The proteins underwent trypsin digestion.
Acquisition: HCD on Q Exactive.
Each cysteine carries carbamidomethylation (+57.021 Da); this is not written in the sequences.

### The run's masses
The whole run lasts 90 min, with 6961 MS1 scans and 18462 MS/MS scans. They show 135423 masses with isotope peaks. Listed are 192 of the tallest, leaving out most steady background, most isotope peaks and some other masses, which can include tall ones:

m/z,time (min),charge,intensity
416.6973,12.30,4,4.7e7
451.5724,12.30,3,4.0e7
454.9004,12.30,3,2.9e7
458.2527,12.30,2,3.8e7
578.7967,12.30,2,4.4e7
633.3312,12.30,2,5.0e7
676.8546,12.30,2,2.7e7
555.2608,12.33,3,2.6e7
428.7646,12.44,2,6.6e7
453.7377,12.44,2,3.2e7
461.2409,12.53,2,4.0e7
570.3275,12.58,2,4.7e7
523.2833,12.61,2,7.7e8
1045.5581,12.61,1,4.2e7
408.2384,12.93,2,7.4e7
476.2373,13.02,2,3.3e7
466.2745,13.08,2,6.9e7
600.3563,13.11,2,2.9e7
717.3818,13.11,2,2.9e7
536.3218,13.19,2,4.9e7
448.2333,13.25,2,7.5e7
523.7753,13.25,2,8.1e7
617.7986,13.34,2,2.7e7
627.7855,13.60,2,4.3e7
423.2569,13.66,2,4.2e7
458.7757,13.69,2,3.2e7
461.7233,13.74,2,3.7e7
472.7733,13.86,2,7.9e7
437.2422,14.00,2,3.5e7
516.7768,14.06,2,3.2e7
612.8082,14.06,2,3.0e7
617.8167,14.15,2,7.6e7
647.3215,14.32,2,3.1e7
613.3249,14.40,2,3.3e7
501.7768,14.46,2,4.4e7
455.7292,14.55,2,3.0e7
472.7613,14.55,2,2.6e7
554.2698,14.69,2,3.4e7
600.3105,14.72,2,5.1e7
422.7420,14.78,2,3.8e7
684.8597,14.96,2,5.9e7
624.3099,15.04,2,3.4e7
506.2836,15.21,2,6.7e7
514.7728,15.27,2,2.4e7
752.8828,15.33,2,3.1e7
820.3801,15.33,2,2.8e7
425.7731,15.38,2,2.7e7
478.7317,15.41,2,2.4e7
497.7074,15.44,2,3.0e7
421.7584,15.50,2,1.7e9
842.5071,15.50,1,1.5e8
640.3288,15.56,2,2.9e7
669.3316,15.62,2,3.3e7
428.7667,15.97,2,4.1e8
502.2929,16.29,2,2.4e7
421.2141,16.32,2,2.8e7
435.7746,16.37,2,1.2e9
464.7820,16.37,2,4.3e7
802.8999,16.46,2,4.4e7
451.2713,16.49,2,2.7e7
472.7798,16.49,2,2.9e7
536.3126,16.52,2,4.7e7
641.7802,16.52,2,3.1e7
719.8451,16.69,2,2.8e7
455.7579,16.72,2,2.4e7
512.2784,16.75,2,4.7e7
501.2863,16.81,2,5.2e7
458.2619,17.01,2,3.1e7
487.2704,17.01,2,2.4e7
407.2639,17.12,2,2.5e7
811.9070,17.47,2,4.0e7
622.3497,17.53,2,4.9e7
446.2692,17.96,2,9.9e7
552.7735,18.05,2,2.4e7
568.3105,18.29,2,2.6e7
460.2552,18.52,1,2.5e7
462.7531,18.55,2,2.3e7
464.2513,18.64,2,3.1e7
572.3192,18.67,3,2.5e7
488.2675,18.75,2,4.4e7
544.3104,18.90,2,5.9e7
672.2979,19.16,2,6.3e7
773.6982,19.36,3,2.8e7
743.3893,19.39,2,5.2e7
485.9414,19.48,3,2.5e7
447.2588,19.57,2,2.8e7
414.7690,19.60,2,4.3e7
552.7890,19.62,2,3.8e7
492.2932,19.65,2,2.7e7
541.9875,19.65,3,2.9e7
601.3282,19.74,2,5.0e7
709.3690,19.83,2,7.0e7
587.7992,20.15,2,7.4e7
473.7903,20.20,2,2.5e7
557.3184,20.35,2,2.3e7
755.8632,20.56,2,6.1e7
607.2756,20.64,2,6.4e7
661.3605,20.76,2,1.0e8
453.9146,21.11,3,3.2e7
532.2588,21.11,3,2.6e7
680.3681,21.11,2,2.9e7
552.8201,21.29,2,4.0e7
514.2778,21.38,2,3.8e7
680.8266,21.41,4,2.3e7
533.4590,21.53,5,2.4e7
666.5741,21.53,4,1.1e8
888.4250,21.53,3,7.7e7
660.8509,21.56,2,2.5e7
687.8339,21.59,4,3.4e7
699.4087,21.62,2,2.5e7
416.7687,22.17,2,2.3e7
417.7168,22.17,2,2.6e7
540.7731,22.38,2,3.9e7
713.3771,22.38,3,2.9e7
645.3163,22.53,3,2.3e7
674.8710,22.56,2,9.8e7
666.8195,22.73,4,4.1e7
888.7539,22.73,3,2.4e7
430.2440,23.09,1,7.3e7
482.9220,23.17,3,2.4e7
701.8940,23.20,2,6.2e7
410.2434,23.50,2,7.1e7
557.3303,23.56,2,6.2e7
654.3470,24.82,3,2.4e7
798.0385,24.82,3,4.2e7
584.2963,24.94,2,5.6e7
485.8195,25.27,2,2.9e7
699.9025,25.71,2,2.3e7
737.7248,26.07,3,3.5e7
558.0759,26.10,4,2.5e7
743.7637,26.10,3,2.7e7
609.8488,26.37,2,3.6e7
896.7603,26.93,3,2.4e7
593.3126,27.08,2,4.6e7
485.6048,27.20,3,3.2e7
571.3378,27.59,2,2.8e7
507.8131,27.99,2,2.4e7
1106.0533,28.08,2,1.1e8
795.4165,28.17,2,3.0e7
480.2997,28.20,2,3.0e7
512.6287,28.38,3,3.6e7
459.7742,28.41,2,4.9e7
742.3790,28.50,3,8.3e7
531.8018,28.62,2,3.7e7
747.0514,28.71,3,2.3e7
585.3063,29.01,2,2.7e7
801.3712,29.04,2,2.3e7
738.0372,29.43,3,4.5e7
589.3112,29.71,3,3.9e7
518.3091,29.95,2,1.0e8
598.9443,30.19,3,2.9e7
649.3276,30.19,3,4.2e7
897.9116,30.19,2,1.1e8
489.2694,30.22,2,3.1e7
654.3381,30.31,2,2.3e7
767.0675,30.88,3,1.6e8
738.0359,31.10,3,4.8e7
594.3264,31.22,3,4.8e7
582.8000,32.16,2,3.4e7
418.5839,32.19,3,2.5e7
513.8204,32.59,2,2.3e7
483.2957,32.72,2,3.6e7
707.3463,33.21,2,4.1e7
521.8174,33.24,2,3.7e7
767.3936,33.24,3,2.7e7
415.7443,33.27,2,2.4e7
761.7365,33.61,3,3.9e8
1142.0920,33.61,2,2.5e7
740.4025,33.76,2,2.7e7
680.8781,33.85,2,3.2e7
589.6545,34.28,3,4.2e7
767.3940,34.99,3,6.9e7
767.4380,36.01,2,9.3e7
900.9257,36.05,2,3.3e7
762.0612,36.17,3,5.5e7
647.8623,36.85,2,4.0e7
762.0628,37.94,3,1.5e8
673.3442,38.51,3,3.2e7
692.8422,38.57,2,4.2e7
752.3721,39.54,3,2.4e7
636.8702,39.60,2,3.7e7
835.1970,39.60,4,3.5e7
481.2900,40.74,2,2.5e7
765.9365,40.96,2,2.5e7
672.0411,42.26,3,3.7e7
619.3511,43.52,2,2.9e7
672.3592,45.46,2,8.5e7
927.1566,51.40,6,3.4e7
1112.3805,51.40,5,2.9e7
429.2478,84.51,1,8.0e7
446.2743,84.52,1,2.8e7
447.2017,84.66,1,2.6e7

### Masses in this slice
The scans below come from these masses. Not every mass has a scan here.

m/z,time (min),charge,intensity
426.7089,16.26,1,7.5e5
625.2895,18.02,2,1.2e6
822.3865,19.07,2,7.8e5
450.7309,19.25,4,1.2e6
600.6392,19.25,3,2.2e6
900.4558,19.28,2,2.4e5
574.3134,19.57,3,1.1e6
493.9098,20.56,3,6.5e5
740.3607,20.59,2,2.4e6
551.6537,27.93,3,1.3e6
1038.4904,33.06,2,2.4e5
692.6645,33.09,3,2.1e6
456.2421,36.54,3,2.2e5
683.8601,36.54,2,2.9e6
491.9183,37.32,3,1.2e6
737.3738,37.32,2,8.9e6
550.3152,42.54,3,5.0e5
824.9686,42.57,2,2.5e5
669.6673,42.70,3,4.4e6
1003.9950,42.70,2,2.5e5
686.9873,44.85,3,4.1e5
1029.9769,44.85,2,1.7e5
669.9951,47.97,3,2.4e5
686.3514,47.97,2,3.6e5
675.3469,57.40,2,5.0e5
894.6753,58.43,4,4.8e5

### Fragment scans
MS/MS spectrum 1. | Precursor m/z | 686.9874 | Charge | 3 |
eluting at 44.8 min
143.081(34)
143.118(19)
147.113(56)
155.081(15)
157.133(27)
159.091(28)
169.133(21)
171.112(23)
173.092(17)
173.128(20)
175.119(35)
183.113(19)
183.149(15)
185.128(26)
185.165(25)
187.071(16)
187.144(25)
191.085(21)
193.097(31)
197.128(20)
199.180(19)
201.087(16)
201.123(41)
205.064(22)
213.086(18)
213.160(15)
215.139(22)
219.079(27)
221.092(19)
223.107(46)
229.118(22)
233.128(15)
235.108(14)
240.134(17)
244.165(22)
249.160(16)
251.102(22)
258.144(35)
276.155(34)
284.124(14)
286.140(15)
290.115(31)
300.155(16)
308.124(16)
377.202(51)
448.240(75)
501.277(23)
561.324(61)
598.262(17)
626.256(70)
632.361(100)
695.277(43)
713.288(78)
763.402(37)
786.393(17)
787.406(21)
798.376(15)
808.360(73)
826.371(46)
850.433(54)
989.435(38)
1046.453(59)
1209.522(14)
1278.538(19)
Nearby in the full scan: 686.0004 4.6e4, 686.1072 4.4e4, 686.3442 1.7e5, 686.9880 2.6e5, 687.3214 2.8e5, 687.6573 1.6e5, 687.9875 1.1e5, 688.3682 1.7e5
Peptide candidates:
1. [Gln->pyro-Glu]-QYDVHSLYGYSMAIATEK (0.99)
Matched peaks:
y1+	147.113
y2+	276.155
y3+	377.202
y4+	448.240
y5+	561.324
y6+	632.361
y7+	763.402
y8+	850.433
b5+	626.256
b6+	713.288
b7+	826.371
b8+	989.435
b9+	1046.453
b10+	1209.522
y2-H2O+	258.144
b6-H2O+	695.277
b7-H2O+	808.360
b11-H2O+	1278.538
a5+	598.262
a7+	798.376
int(AT-H2O)	155.081
int(AI-CO)	157.133
int(AT)	173.092
int(SL-CO)	173.128
int(SL-H2O)	183.113
int(AI)	185.128
int(SM-CO)	191.085
int(YG-CO)	193.097
int(SL)	201.123
int(SM)	219.079
int(YG)	221.092
int(YS-CO)	223.107
int(YS)	251.102
int(SMA)	290.115
int(GYS)	308.124

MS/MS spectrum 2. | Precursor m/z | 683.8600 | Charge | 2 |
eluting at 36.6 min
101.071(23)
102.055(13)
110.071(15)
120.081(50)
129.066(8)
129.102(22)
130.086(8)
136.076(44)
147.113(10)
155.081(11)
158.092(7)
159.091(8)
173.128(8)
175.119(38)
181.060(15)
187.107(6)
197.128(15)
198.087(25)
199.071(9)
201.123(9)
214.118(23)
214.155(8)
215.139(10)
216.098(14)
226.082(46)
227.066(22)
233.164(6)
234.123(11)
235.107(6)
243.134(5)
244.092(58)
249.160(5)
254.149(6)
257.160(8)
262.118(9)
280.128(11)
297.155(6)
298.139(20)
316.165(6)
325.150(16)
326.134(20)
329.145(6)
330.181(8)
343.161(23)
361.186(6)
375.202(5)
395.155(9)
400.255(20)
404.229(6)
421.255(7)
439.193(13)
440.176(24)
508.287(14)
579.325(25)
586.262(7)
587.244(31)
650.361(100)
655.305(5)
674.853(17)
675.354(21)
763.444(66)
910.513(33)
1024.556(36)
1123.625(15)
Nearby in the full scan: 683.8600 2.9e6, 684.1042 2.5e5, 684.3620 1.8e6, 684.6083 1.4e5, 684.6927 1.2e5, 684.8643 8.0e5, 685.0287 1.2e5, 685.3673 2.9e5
Peptide candidates:
1. QDVNFIAASFVR (0.99)
Matched peaks:
y1+	175.119
y3+	421.255
y4+	508.287
y5+	579.325
y6+	650.361
y7+	763.444
y8+	910.513
y9+	1024.556
y10+	1123.625
b2+	244.092
b3+	343.161
y1-NH3+	158.092
y2-NH3+	257.160
y3-NH3+	404.229
b2-H2O+	226.082
b2-NH3+	227.066
b3-H2O+	325.150
b3-NH3+	326.134
b4-H2O+	439.193
b4-NH3+	440.176
b5-H2O+	586.262
b5-NH3+	587.244
a1+	101.071
a2+	216.098
p-H2O++	674.853
int(VN)	214.118
int(NF-CO)	234.123
int(SF)	235.107
int(NF)	262.118
int(DVN)	329.145
int(VNF)	361.186
int(NFI)	375.202
imm F	120.081
p-H2O++ iso1	675.354

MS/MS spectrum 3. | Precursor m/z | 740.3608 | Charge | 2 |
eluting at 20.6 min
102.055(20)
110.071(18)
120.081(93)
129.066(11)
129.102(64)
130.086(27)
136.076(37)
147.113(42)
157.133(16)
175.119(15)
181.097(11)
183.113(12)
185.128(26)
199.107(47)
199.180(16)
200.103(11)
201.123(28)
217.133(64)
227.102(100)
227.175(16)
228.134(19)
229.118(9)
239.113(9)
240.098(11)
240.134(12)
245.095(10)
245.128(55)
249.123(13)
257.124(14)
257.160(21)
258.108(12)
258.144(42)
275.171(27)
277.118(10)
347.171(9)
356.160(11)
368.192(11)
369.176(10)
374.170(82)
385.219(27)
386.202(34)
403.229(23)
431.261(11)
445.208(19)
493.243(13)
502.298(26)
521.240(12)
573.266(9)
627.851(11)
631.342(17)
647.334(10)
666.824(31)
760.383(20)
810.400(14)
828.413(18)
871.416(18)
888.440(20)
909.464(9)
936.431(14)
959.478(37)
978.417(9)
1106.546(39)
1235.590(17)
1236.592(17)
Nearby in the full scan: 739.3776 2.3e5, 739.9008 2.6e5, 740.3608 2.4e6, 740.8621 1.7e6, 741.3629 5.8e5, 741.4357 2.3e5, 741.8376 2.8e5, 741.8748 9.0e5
Peptide candidates:
1. FPEFAQEEVQQK (0.99)
Matched peaks:
y1+	147.113
y2+	275.171
y3+	403.229
y4+	502.298
y5+	631.342
y6+	760.383
y7+	888.440
y8+	959.478
y9+	1106.546
y10+	1235.590
y11++	666.824
b2+	245.128
b3+	374.170
b4+	521.240
b8+	978.417
y1-H2O+	129.102
y1-NH3+	130.086
y2-H2O+	257.160
y2-NH3+	258.144
y3-H2O+	385.219
y3-NH3+	386.202
y7-NH3+	871.416
b3-H2O+	356.160
a2+	217.133
a4+	493.243
int(PE-CO)	199.107
int(AQ)	200.103
int(EV-CO)	201.123
int(PE)	227.102
int(VQ)	228.134
int(EV)	229.118
int(QE-H2O)	240.098
int(EF-CO)	249.123
int(QQ)	257.124
int(QE)	258.108
int(EF)	277.118
int(FAQ)	347.171
int(PEFA)	445.208
int(PEFAQ)	573.266
imm E	102.055
imm F	120.081
y10+ iso1	1236.592

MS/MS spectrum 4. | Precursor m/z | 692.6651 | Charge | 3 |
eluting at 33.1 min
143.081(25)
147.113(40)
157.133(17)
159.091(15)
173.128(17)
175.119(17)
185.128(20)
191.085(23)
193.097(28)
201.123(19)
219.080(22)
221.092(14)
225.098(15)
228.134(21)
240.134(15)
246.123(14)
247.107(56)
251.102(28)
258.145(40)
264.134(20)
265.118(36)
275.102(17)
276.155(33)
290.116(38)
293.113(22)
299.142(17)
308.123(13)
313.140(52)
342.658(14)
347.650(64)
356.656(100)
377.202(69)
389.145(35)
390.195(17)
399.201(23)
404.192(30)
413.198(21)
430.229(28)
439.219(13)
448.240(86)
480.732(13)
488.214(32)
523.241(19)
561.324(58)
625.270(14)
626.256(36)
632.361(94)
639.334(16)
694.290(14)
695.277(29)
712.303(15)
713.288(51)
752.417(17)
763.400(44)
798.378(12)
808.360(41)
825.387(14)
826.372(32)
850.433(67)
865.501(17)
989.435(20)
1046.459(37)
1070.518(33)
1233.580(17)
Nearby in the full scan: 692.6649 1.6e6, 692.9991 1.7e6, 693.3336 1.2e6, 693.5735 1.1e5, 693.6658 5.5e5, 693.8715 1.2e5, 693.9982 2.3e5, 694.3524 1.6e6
Against scan 1, this peptide measures about 17.03 Da heavier. Shared peaks include scan 1's y1+, y2+, y3+, y4+, y5+, y6+, y7+ and y8+.
Peptide candidates:
1. QYDVHSLYGYSMAIATEK (0.99)
Matched peaks:
y1+	147.113
y2+	276.155
y3+	377.202
y4+	448.240
y5+	561.324
y6+	632.361
y7+	763.400
y8+	850.433
y10+	1070.518
y11+	1233.580
y2-H2O+	258.145
y4-H2O+	430.229
b2-NH3+	275.102
b3-H2O+	389.145
b4-H2O+	488.214
b5-H2O+	625.270
b5-NH3+	626.256
b5-H2O++	313.140
b6-H2O+	712.303
b6-NH3+	713.288
b6-H2O++	356.656
b7-H2O+	825.387
b7-NH3+	826.372
b7-H2O++	413.198
b8-NH3+	989.435
b9-NH3+	1046.459
b9-H2O++	523.241
a2+	264.134
int(AI-CO)	157.133
int(SL-CO)	173.128
int(AI)	185.128
int(SM-CO)	191.085
int(YG-CO)	193.097
int(SL)	201.123
int(SM)	219.080
int(YG)	221.092
int(HS)	225.098
int(YS)	251.102
int(SMA)	290.116
int(GYS)	308.123

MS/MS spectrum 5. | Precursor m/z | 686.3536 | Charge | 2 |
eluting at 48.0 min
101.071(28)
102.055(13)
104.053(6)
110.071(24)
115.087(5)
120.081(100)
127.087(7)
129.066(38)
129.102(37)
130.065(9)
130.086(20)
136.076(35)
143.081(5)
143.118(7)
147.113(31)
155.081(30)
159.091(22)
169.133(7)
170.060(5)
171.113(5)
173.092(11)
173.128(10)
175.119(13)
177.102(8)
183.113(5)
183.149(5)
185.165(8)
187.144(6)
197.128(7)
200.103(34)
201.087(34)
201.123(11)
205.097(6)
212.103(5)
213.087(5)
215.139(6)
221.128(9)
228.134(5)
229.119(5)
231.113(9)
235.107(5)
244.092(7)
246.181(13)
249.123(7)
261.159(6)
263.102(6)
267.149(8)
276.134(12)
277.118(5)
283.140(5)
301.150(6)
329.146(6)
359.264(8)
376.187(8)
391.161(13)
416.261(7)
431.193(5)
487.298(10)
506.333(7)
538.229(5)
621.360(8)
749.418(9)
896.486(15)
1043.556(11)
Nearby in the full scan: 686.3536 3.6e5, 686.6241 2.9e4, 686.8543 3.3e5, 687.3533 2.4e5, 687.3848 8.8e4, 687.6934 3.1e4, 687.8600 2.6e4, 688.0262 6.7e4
Peptide candidates:
1. GAAEFFQDFLVK (0.99)
Matched peaks:
y1+	147.113
y2+	246.181
y3+	359.264
y4+	506.333
y5+	621.360
y6+	749.418
y7+	896.486
y8+	1043.556
b2+	129.066
b3+	200.103
b4+	329.146
y1-H2O+	129.102
y1-NH3+	130.086
a2+	101.071
a4+	301.150
int(DFL)	376.187
int(FQD)	391.161
int(FFQD)	538.229
imm E	102.055
imm F	120.081

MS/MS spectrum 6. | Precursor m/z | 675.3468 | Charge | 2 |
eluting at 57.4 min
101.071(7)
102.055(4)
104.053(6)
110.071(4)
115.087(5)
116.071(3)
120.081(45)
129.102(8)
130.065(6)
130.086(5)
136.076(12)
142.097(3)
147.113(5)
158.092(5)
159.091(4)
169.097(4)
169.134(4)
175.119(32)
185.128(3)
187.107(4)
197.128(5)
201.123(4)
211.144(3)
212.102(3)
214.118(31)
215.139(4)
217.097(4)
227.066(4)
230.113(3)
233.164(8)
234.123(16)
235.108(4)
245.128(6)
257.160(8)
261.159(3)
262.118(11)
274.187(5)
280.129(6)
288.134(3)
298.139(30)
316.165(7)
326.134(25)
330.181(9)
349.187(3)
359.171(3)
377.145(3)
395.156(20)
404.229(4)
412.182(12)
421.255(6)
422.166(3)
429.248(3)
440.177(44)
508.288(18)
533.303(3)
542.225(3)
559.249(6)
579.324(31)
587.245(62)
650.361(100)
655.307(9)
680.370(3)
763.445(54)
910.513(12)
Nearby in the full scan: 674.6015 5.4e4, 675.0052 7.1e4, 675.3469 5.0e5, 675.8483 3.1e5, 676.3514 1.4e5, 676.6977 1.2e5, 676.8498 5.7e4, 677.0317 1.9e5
Against scan 2, the neutral mass is about 17.03 Da lighter. Recurring here: scan 2's y1+, y3+, y4+, y5+, y6+, y7+ and y8+. Shifted by that mass: that scan's b2+ to 227.066, b3+ to 326.134.
Peptide candidates:
1. [Gln->pyro-Glu]-QDVNFIAASFVR (0.99)
Matched peaks:
y1+	175.119
y2+	274.187
y3+	421.255
y4+	508.288
y5+	579.324
y6+	650.361
y7+	763.445
y8+	910.513
b2+	227.066
b3+	326.134
b4+	440.177
b5+	587.245
y1-NH3+	158.092
y2-NH3+	257.160
y3-NH3+	404.229
b4-H2O+	422.166
a3+	298.139
a4+	412.182
a5+	559.249
int(IA)	185.128
int(AAS-H2O)	212.102
int(VN)	214.118
int(SF-H2O)	217.097
int(AAS)	230.113
int(FI-CO)	233.164
int(NF-CO)	234.123
int(SF)	235.108
int(FI)	261.159
int(NF)	262.118
imm Q	101.071
imm F	120.081

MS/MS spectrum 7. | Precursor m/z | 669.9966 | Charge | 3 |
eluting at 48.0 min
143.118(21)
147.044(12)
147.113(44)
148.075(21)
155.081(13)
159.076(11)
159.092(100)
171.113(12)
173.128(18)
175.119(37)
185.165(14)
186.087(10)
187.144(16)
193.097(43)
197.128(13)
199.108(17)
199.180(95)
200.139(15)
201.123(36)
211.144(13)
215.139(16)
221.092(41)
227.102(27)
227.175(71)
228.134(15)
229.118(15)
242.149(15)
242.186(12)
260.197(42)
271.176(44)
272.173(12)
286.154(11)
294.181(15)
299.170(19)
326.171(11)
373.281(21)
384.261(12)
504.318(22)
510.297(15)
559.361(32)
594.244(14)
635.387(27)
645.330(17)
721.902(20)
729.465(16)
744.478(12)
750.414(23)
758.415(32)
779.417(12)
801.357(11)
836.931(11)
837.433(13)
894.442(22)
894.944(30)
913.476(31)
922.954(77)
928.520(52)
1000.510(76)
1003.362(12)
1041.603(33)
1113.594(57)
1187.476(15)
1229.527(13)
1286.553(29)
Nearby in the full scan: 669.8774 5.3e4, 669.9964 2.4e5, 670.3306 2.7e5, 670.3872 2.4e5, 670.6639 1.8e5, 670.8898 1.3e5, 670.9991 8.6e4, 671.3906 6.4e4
Peptide candidates:
1. YGN[Deamidated]DDERADEIAVWLLK (0.98)
Matched peaks:
y1+	147.113
y2+	260.197
y3+	373.281
y3++	187.144
y4+	559.361
y6+	729.465
y12++	721.902
y13++	779.417
y14++	836.931
y15++	894.442
y16++	922.954
b2+	221.092
y2-H2O+	242.186
a2+	193.097
imm W	159.092
y14++ iso1	837.433
y15++ iso1	894.944

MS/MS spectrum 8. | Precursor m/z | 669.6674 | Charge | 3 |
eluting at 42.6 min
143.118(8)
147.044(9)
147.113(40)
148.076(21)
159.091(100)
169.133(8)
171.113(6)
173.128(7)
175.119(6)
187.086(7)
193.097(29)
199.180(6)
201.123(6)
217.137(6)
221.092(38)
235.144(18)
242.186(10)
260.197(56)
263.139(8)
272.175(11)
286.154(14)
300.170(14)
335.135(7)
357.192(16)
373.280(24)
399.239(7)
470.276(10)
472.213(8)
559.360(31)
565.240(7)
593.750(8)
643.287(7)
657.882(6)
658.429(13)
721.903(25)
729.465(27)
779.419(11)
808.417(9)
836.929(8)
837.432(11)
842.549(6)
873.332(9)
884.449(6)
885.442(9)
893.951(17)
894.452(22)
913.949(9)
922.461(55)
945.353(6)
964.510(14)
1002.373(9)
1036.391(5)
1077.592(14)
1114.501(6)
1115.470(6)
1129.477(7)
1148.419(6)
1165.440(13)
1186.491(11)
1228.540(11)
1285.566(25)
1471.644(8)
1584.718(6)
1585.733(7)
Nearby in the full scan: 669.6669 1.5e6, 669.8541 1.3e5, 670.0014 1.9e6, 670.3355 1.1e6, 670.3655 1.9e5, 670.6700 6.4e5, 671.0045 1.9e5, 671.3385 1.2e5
Compared with scan 7, the neutral mass is about 0.99 Da lighter. The peaks in common include that scan's y1+, y2+, y3+, y4+, y6+, y12++, y13++ and y14++. Moved by the same mass, divided by the ion's charge: that scan's y15++ to 893.951, y16++ to 922.461.
Peptide candidates:
1. YGNDDERADEIAVWLLK (0.99)
Matched peaks:
y1+	147.113
y2+	260.197
y3+	373.280
y4+	559.360
y5+	658.429
y6+	729.465
y7+	842.549
y12++	721.903
y13++	779.419
y14++	836.929
y15++	893.951
y16++	922.461
b2+	221.092
b3+	335.135
b9+	1036.391
b10+	1165.440
y2-H2O+	242.186
y15-NH3++	885.442
y16-NH3++	913.949
b10-NH3+	1148.419
a2+	193.097
int(AV-CO)	143.118
int(AV)	171.113
int(WL-CO)	272.175
int(VW)	286.154
int(WL)	300.170
int(AVW)	357.192
int(VWL)	399.239
int(IAVW)	470.276
int(DERA)	472.213
imm W	159.091
y14++ iso1	837.432
y15++ iso1	894.452

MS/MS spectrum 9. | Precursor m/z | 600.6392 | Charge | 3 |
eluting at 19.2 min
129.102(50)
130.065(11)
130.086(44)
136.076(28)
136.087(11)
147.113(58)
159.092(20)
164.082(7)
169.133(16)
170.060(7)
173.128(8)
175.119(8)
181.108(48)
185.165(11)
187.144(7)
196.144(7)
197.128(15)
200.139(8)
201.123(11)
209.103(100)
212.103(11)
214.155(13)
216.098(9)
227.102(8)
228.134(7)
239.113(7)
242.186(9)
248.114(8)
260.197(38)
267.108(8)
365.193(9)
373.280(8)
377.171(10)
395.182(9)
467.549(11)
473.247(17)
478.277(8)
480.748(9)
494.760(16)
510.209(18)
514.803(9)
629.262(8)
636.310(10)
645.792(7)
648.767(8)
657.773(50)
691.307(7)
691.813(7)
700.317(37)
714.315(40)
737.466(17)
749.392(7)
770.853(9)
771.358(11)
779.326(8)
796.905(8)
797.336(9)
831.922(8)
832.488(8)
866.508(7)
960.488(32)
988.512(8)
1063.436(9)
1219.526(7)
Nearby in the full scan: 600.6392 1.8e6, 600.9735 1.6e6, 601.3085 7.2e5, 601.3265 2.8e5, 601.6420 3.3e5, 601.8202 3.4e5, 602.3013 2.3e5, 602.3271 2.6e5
Peptide candidates:
1. HAWDWTHEHGGIILK (0.99)
Matched peaks:
y1+	147.113
y2+	260.197
y3+	373.280
y3++	187.144
y7+	737.466
y8+	866.508
y14++	831.922
b2+	209.103
b3+	395.182
b4+	510.209
b6+	797.336
b8+	1063.436
b10++	629.262
b11++	657.773
b12++	714.315
b13++	770.853
y1-H2O+	129.102
y1-NH3+	130.086
y2-H2O+	242.186
b3-H2O+	377.171
b6-H2O+	779.326
b11-H2O++	648.767
a2+	181.108
int(GGI)	228.134
int(TH)	239.113
int(HE)	267.108
int(HGGI)	365.193
imm W	159.092
b13++ iso1	771.358

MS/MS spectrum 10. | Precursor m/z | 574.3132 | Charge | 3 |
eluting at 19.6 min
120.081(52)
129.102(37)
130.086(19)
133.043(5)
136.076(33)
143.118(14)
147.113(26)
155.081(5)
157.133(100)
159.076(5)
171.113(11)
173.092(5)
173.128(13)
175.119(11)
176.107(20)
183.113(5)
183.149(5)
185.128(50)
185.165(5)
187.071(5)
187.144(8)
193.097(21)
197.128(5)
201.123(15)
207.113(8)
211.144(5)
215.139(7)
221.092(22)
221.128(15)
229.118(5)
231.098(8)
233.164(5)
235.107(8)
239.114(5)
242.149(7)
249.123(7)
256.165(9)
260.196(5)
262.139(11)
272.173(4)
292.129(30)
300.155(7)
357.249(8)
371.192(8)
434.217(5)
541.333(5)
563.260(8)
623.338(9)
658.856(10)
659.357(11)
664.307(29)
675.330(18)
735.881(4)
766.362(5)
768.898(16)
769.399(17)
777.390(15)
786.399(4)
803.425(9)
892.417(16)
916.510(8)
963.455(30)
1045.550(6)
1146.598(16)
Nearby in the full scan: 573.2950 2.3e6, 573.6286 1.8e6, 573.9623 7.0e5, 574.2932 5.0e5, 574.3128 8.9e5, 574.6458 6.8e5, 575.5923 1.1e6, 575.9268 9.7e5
Peptide candidates:
1. ALGYAVTELKGENLDK (0.90)
Matched peaks:
y1+	147.113
y2+	262.139
y6+	675.330
y7+	803.425
y8+	916.510
y9+	1045.550
y10+	1146.598
y11++	623.338
y12++	658.856
y14++	768.898
b2+	185.128
b3+	242.149
y1-H2O+	129.102
y1-NH3+	130.086
y7-NH3+	786.399
a2+	157.133
int(GYA)	292.129
imm Y	136.076
y12++ iso1	659.357
y14++ iso1	769.399

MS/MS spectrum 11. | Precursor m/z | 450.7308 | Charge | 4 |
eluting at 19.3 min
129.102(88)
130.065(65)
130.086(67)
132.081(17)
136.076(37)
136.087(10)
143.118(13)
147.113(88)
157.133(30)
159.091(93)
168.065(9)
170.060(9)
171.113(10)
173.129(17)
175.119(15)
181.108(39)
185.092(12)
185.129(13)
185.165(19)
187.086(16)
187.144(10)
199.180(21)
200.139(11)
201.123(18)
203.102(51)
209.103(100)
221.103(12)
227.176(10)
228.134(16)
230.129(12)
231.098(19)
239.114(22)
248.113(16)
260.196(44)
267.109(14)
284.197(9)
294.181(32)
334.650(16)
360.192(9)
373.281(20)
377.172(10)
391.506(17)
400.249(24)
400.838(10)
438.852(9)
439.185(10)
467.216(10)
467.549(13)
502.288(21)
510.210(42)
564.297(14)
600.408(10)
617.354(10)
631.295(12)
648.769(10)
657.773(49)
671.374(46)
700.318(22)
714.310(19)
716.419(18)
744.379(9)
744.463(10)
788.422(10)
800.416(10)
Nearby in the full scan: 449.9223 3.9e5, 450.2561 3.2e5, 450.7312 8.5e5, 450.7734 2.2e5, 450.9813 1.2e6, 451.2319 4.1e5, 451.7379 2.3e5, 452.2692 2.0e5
The same neutral mass as scan 9, in a different charge state and at about the same time. Recurring here: scan 9's b2+, b4+, b11++, b12++, y1+, y2+, y3+ and y3++.
Peptide candidates:
1. HAWDWTHEHGGIILK (0.99)
Matched peaks:
y1+	147.113
y2+	260.196
y3+	373.281
y3++	187.144
y6+	600.408
y9++	502.288
b2+	209.103
b4+	510.210
b9+++	400.838
b11++	657.773
b11+++	438.852
b12++	714.310
y1-H2O+	129.102
y1-NH3+	130.086
b3-H2O+	377.172
b11-H2O++	648.769
a2+	181.108
int(GI-CO)	143.118
int(GI)	171.113
int(II-CO)	199.180
int(TH-H2O)	221.103
int(II)	227.176
int(GGI)	228.134
int(TH)	239.114
int(HE)	267.109
int(GII)	284.197
imm W	159.091
b11+++ iso1	439.185

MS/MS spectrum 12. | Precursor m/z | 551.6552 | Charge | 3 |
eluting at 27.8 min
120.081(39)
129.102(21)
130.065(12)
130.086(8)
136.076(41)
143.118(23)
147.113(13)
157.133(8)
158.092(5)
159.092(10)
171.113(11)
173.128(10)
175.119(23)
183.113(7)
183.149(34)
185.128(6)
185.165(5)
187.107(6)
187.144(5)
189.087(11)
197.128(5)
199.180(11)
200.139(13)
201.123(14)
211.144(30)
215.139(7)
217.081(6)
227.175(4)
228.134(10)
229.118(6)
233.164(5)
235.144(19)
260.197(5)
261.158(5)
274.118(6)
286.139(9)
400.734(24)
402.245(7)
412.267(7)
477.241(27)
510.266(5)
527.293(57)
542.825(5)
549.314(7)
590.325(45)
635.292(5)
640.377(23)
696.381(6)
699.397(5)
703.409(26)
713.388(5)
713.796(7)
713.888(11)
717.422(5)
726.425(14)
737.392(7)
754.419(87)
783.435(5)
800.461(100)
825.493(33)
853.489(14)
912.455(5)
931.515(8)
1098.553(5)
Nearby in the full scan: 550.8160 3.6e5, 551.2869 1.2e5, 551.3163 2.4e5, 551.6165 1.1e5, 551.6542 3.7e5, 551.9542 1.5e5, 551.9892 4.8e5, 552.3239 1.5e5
Peptide candidates:
1. RAAIDLNVPLITNSR (0.99)
Matched peaks:
y1+	175.119
y4+	477.241
y5+	590.325
y6+	703.409
y7+	800.461
y7++	400.734
b4+	412.267
b5+	527.293
b6+	640.377
b7+	754.419
b8+	853.489
y1-NH3+	158.092
y7-NH3+	783.435
b5-NH3+	510.266
b7-NH3+	737.392
a7+	726.425
a8+	825.493
int(AI-CO)	157.133
int(PL-CO)	183.149
int(AI)	185.128
int(IT-CO)	187.144
int(VP)	197.128
int(LI-CO)	199.180
int(LN-CO)	200.139
int(ID-CO)	201.123
int(PL)	211.144
int(IT)	215.139
int(LI)	227.175
int(LN)	228.134
int(ID)	229.118

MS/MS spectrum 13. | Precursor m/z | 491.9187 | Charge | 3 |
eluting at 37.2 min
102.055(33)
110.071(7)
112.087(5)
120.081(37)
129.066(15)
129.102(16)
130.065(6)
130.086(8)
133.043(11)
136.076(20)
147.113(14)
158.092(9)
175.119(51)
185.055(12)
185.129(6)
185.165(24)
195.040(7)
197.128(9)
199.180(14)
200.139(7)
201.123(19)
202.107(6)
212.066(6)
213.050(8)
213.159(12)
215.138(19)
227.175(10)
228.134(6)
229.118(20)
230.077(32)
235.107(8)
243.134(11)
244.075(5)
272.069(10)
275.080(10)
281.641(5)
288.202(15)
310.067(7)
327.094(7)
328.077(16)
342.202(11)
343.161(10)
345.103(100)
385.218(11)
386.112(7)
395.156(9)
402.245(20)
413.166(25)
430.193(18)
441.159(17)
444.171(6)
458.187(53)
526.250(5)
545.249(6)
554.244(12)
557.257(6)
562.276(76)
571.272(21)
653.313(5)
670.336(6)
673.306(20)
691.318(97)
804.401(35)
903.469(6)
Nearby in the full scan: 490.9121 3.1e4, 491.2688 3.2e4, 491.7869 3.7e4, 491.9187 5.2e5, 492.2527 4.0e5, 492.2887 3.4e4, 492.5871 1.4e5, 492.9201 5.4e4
Peptide candidates:
1. DNDILVIECNLR (0.99)
Matched peaks:
y1+	175.119
y2+	288.202
y3+	402.245
y4+	562.276
y4++	281.641
y5+	691.318
y6+	804.401
y7+	903.469
b2+	230.077
b3+	345.103
b4+	458.187
b5+	571.272
b6+	670.336
y1-NH3+	158.092
y3-NH3+	385.218
y4-NH3+	545.249
y5-H2O+	673.306
b2-H2O+	212.066
b2-NH3+	213.050
b3-H2O+	327.094
b3-NH3+	328.077
b4-NH3+	441.159
b5-NH3+	554.244
b6-NH3+	653.313
a4+	430.193
int(LV-CO)	185.165
int(IL-CO)	199.180
int(NL-CO)	200.139
int(DI-CO)	201.123
int(LV)	213.159
int(IE-CO)	215.138
int(IL)	227.175
int(NL)	228.134
int(DI)	229.118
int(IE)	243.134
int(CN)	275.080
int(DIL)	342.202
int(NDI)	343.161
imm E	102.055
imm R-NH3	112.087
imm C(cam)	133.043

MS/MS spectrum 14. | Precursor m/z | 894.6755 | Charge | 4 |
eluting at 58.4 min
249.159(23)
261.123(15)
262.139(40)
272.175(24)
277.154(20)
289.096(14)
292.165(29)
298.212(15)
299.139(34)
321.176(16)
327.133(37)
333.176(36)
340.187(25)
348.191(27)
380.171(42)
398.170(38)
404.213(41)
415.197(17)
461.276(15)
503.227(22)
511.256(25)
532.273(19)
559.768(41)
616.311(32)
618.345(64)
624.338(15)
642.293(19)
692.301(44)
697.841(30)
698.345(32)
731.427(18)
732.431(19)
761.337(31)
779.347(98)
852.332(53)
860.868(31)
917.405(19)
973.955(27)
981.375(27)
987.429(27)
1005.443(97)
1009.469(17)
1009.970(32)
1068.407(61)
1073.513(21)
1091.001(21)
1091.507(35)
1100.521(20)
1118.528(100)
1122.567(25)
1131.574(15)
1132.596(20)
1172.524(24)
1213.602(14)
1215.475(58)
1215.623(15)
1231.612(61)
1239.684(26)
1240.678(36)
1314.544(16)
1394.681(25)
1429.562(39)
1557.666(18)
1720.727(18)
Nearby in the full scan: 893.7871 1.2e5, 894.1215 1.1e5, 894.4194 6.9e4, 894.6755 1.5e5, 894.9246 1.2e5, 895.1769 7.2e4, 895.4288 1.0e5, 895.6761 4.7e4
Peptide candidates:
1. HPYFYAPELLYYAIIYKDVFSECCQAADK with an M+1 precursor (0.99)
Matched peaks:
y2+	262.139
y3+	333.176
y4+	404.213
y5+	532.273
y6+	692.301
y7+	852.332
y8+	981.375
y9+	1068.407
y10+	1215.475
y11+	1314.544
y12+	1429.562
y13+	1557.666
y14+	1720.727
y14++	860.868
y15++	917.405
y16++	973.955
y17++	1009.469
y18++	1091.001
y19++	1172.524
b6+	779.347
b8+	1005.443
b8++	503.227
b9+	1118.528
b9++	559.768
b10+	1231.612
b10++	616.311
b11+	1394.681
b11++	697.841
b3-H2O+	380.171
b6-H2O+	761.337
b8-H2O+	987.429
b9-H2O+	1100.521
b10-H2O+	1213.602
int(LY-CO)	249.159
int(PY)	261.123
int(LY)	277.154
int(CQ)	289.096
int(YK)	292.165
int(AII)	298.212
int(YY-CO)	299.139
int(YY)	327.133
int(PEL)	340.187
int(YAI)	348.191
int(YYA)	398.170
int(YAII)	461.276
int(LYYA)	511.256
int(PYFYA)	642.293
b11++ iso1	698.345
y17++ iso1	1009.970
y18++ iso1	1091.507

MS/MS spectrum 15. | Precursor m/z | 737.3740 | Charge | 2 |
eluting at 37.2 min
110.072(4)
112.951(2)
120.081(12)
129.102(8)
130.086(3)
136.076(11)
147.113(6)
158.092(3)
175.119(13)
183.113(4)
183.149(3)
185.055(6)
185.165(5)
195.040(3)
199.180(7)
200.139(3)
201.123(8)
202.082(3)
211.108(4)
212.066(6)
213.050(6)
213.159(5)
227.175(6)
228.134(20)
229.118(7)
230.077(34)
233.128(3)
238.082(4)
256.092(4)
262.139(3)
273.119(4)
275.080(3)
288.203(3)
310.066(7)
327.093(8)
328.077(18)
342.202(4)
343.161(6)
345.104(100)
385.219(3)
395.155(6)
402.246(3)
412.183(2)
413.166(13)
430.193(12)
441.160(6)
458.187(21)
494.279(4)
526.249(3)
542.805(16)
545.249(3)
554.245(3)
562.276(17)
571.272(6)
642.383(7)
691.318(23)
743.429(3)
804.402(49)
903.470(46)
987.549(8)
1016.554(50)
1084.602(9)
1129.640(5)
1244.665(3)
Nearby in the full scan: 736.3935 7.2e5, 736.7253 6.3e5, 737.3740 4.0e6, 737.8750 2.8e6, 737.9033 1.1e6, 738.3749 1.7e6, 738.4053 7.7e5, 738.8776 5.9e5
The same neutral mass as scan 13, at another charge and at about the same time. The peaks in common include scan 13's b5+, y1+, y2+, y3+, y4+, y5+, y6+ and y7+.
Peptide candidates:
1. DNDILVIECNLR (0.99)
Matched peaks:
y1+	175.119
y2+	288.203
y3+	402.246
y4+	562.276
y5+	691.318
y6+	804.402
y7+	903.470
y8+	1016.554
y9+	1129.640
y10+	1244.665
b2+	230.077
b3+	345.104
b4+	458.187
b5+	571.272
y1-NH3+	158.092
y3-NH3+	385.219
y4-NH3+	545.249
b2-H2O+	212.066
b2-NH3+	213.050
b3-H2O+	327.093
b3-NH3+	328.077
b4-NH3+	441.160
b5-NH3+	554.245
a2+	202.082
a4+	430.193
int(LV-CO)	185.165
int(IL-CO)	199.180
int(NL-CO)	200.139
int(DI-CO)	201.123
int(LV)	213.159
int(IL)	227.175
int(NL)	228.134
int(DI)	229.118
int(CN)	275.080
int(DIL)	342.202
int(NDI)	343.161

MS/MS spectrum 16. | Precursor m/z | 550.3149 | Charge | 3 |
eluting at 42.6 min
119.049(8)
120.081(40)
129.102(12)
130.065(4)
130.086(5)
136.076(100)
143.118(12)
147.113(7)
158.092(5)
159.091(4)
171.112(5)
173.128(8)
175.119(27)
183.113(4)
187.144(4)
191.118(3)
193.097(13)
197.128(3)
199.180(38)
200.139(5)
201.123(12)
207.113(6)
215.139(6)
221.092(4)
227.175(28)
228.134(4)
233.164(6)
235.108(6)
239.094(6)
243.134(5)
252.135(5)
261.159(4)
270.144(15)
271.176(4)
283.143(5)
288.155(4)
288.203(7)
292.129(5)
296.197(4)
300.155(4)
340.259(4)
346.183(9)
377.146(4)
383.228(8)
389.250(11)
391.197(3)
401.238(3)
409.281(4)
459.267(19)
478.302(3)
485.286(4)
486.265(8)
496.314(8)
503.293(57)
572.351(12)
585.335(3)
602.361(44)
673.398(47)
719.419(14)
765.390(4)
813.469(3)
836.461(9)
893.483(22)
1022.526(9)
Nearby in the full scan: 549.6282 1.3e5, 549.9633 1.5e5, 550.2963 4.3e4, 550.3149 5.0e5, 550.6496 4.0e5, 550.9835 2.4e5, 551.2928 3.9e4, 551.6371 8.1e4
Peptide candidates:
1. ILLSSLEGYAVNTIR (0.99)
Matched peaks:
y1+	175.119
y2+	288.203
y3+	389.250
y4+	503.293
y5+	602.361
y6+	673.398
y7+	836.461
y8+	893.483
y9+	1022.526
b2+	227.175
b3+	340.259
b8+	813.469
y1-NH3+	158.092
y2-NH3+	271.176
y4-H2O+	485.286
y4-NH3+	486.265
y5-NH3+	585.335
b4-H2O+	409.281
b5-H2O+	496.314
a2+	199.180
int(AV-CO)	143.118
int(AV)	171.112
int(LS-CO)	173.128
int(LS-H2O)	183.113
int(TI-CO)	187.144
int(GY-CO)	193.097
int(TI-H2O)	197.128
int(LS)	201.123
int(YA-CO)	207.113
int(TI)	215.139
int(GY)	221.092
int(YA)	235.108
int(LE)	243.134
int(LSS-H2O)	270.144
int(LSS)	288.155
int(GYA)	292.129
int(LEG)	300.155
int(GYAV)	391.197
int(LLSS)	401.238
imm Y	136.076

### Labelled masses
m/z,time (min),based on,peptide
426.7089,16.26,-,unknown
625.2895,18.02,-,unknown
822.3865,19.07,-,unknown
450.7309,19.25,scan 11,HAWDWTHEHGGIILK
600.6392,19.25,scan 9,HAWDWTHEHGGIILK
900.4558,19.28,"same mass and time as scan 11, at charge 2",HAWDWTHEHGGIILK
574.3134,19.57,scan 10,ALGYAVTELKGENLDK
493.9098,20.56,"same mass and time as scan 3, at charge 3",FPEFAQEEVQQK
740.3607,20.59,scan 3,FPEFAQEEVQQK
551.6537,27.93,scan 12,RAAIDLNVPLITNSR
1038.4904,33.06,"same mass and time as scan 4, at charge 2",QYDVHSLYGYSMAIATEK
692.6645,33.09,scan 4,QYDVHSLYGYSMAIATEK
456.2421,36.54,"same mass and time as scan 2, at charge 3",QDVNFIAASFVR
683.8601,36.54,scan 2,QDVNFIAASFVR
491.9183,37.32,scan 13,DNDILVIECNLR
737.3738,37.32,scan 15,DNDILVIECNLR
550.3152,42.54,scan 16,ILLSSLEGYAVNTIR
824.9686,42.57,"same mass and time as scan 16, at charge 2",ILLSSLEGYAVNTIR
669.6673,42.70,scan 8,YGNDDERADEIAVWLLK
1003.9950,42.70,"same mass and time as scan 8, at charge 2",YGNDDERADEIAVWLLK
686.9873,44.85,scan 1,[Gln->pyro-Glu]-QYDVHSLYGYSMAIATEK
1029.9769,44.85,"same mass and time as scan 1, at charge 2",[Gln->pyro-Glu]-QYDVHSLYGYSMAIATEK
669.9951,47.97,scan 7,YGN[Deamidated]DDERADEIAVWLLK
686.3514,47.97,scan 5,GAAEFFQDFLVK
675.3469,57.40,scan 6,[Gln->pyro-Glu]-QDVNFIAASFVR
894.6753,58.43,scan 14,HPYFYAPELLYYAIIYKDVFSECCQAADK with an M+1 precursor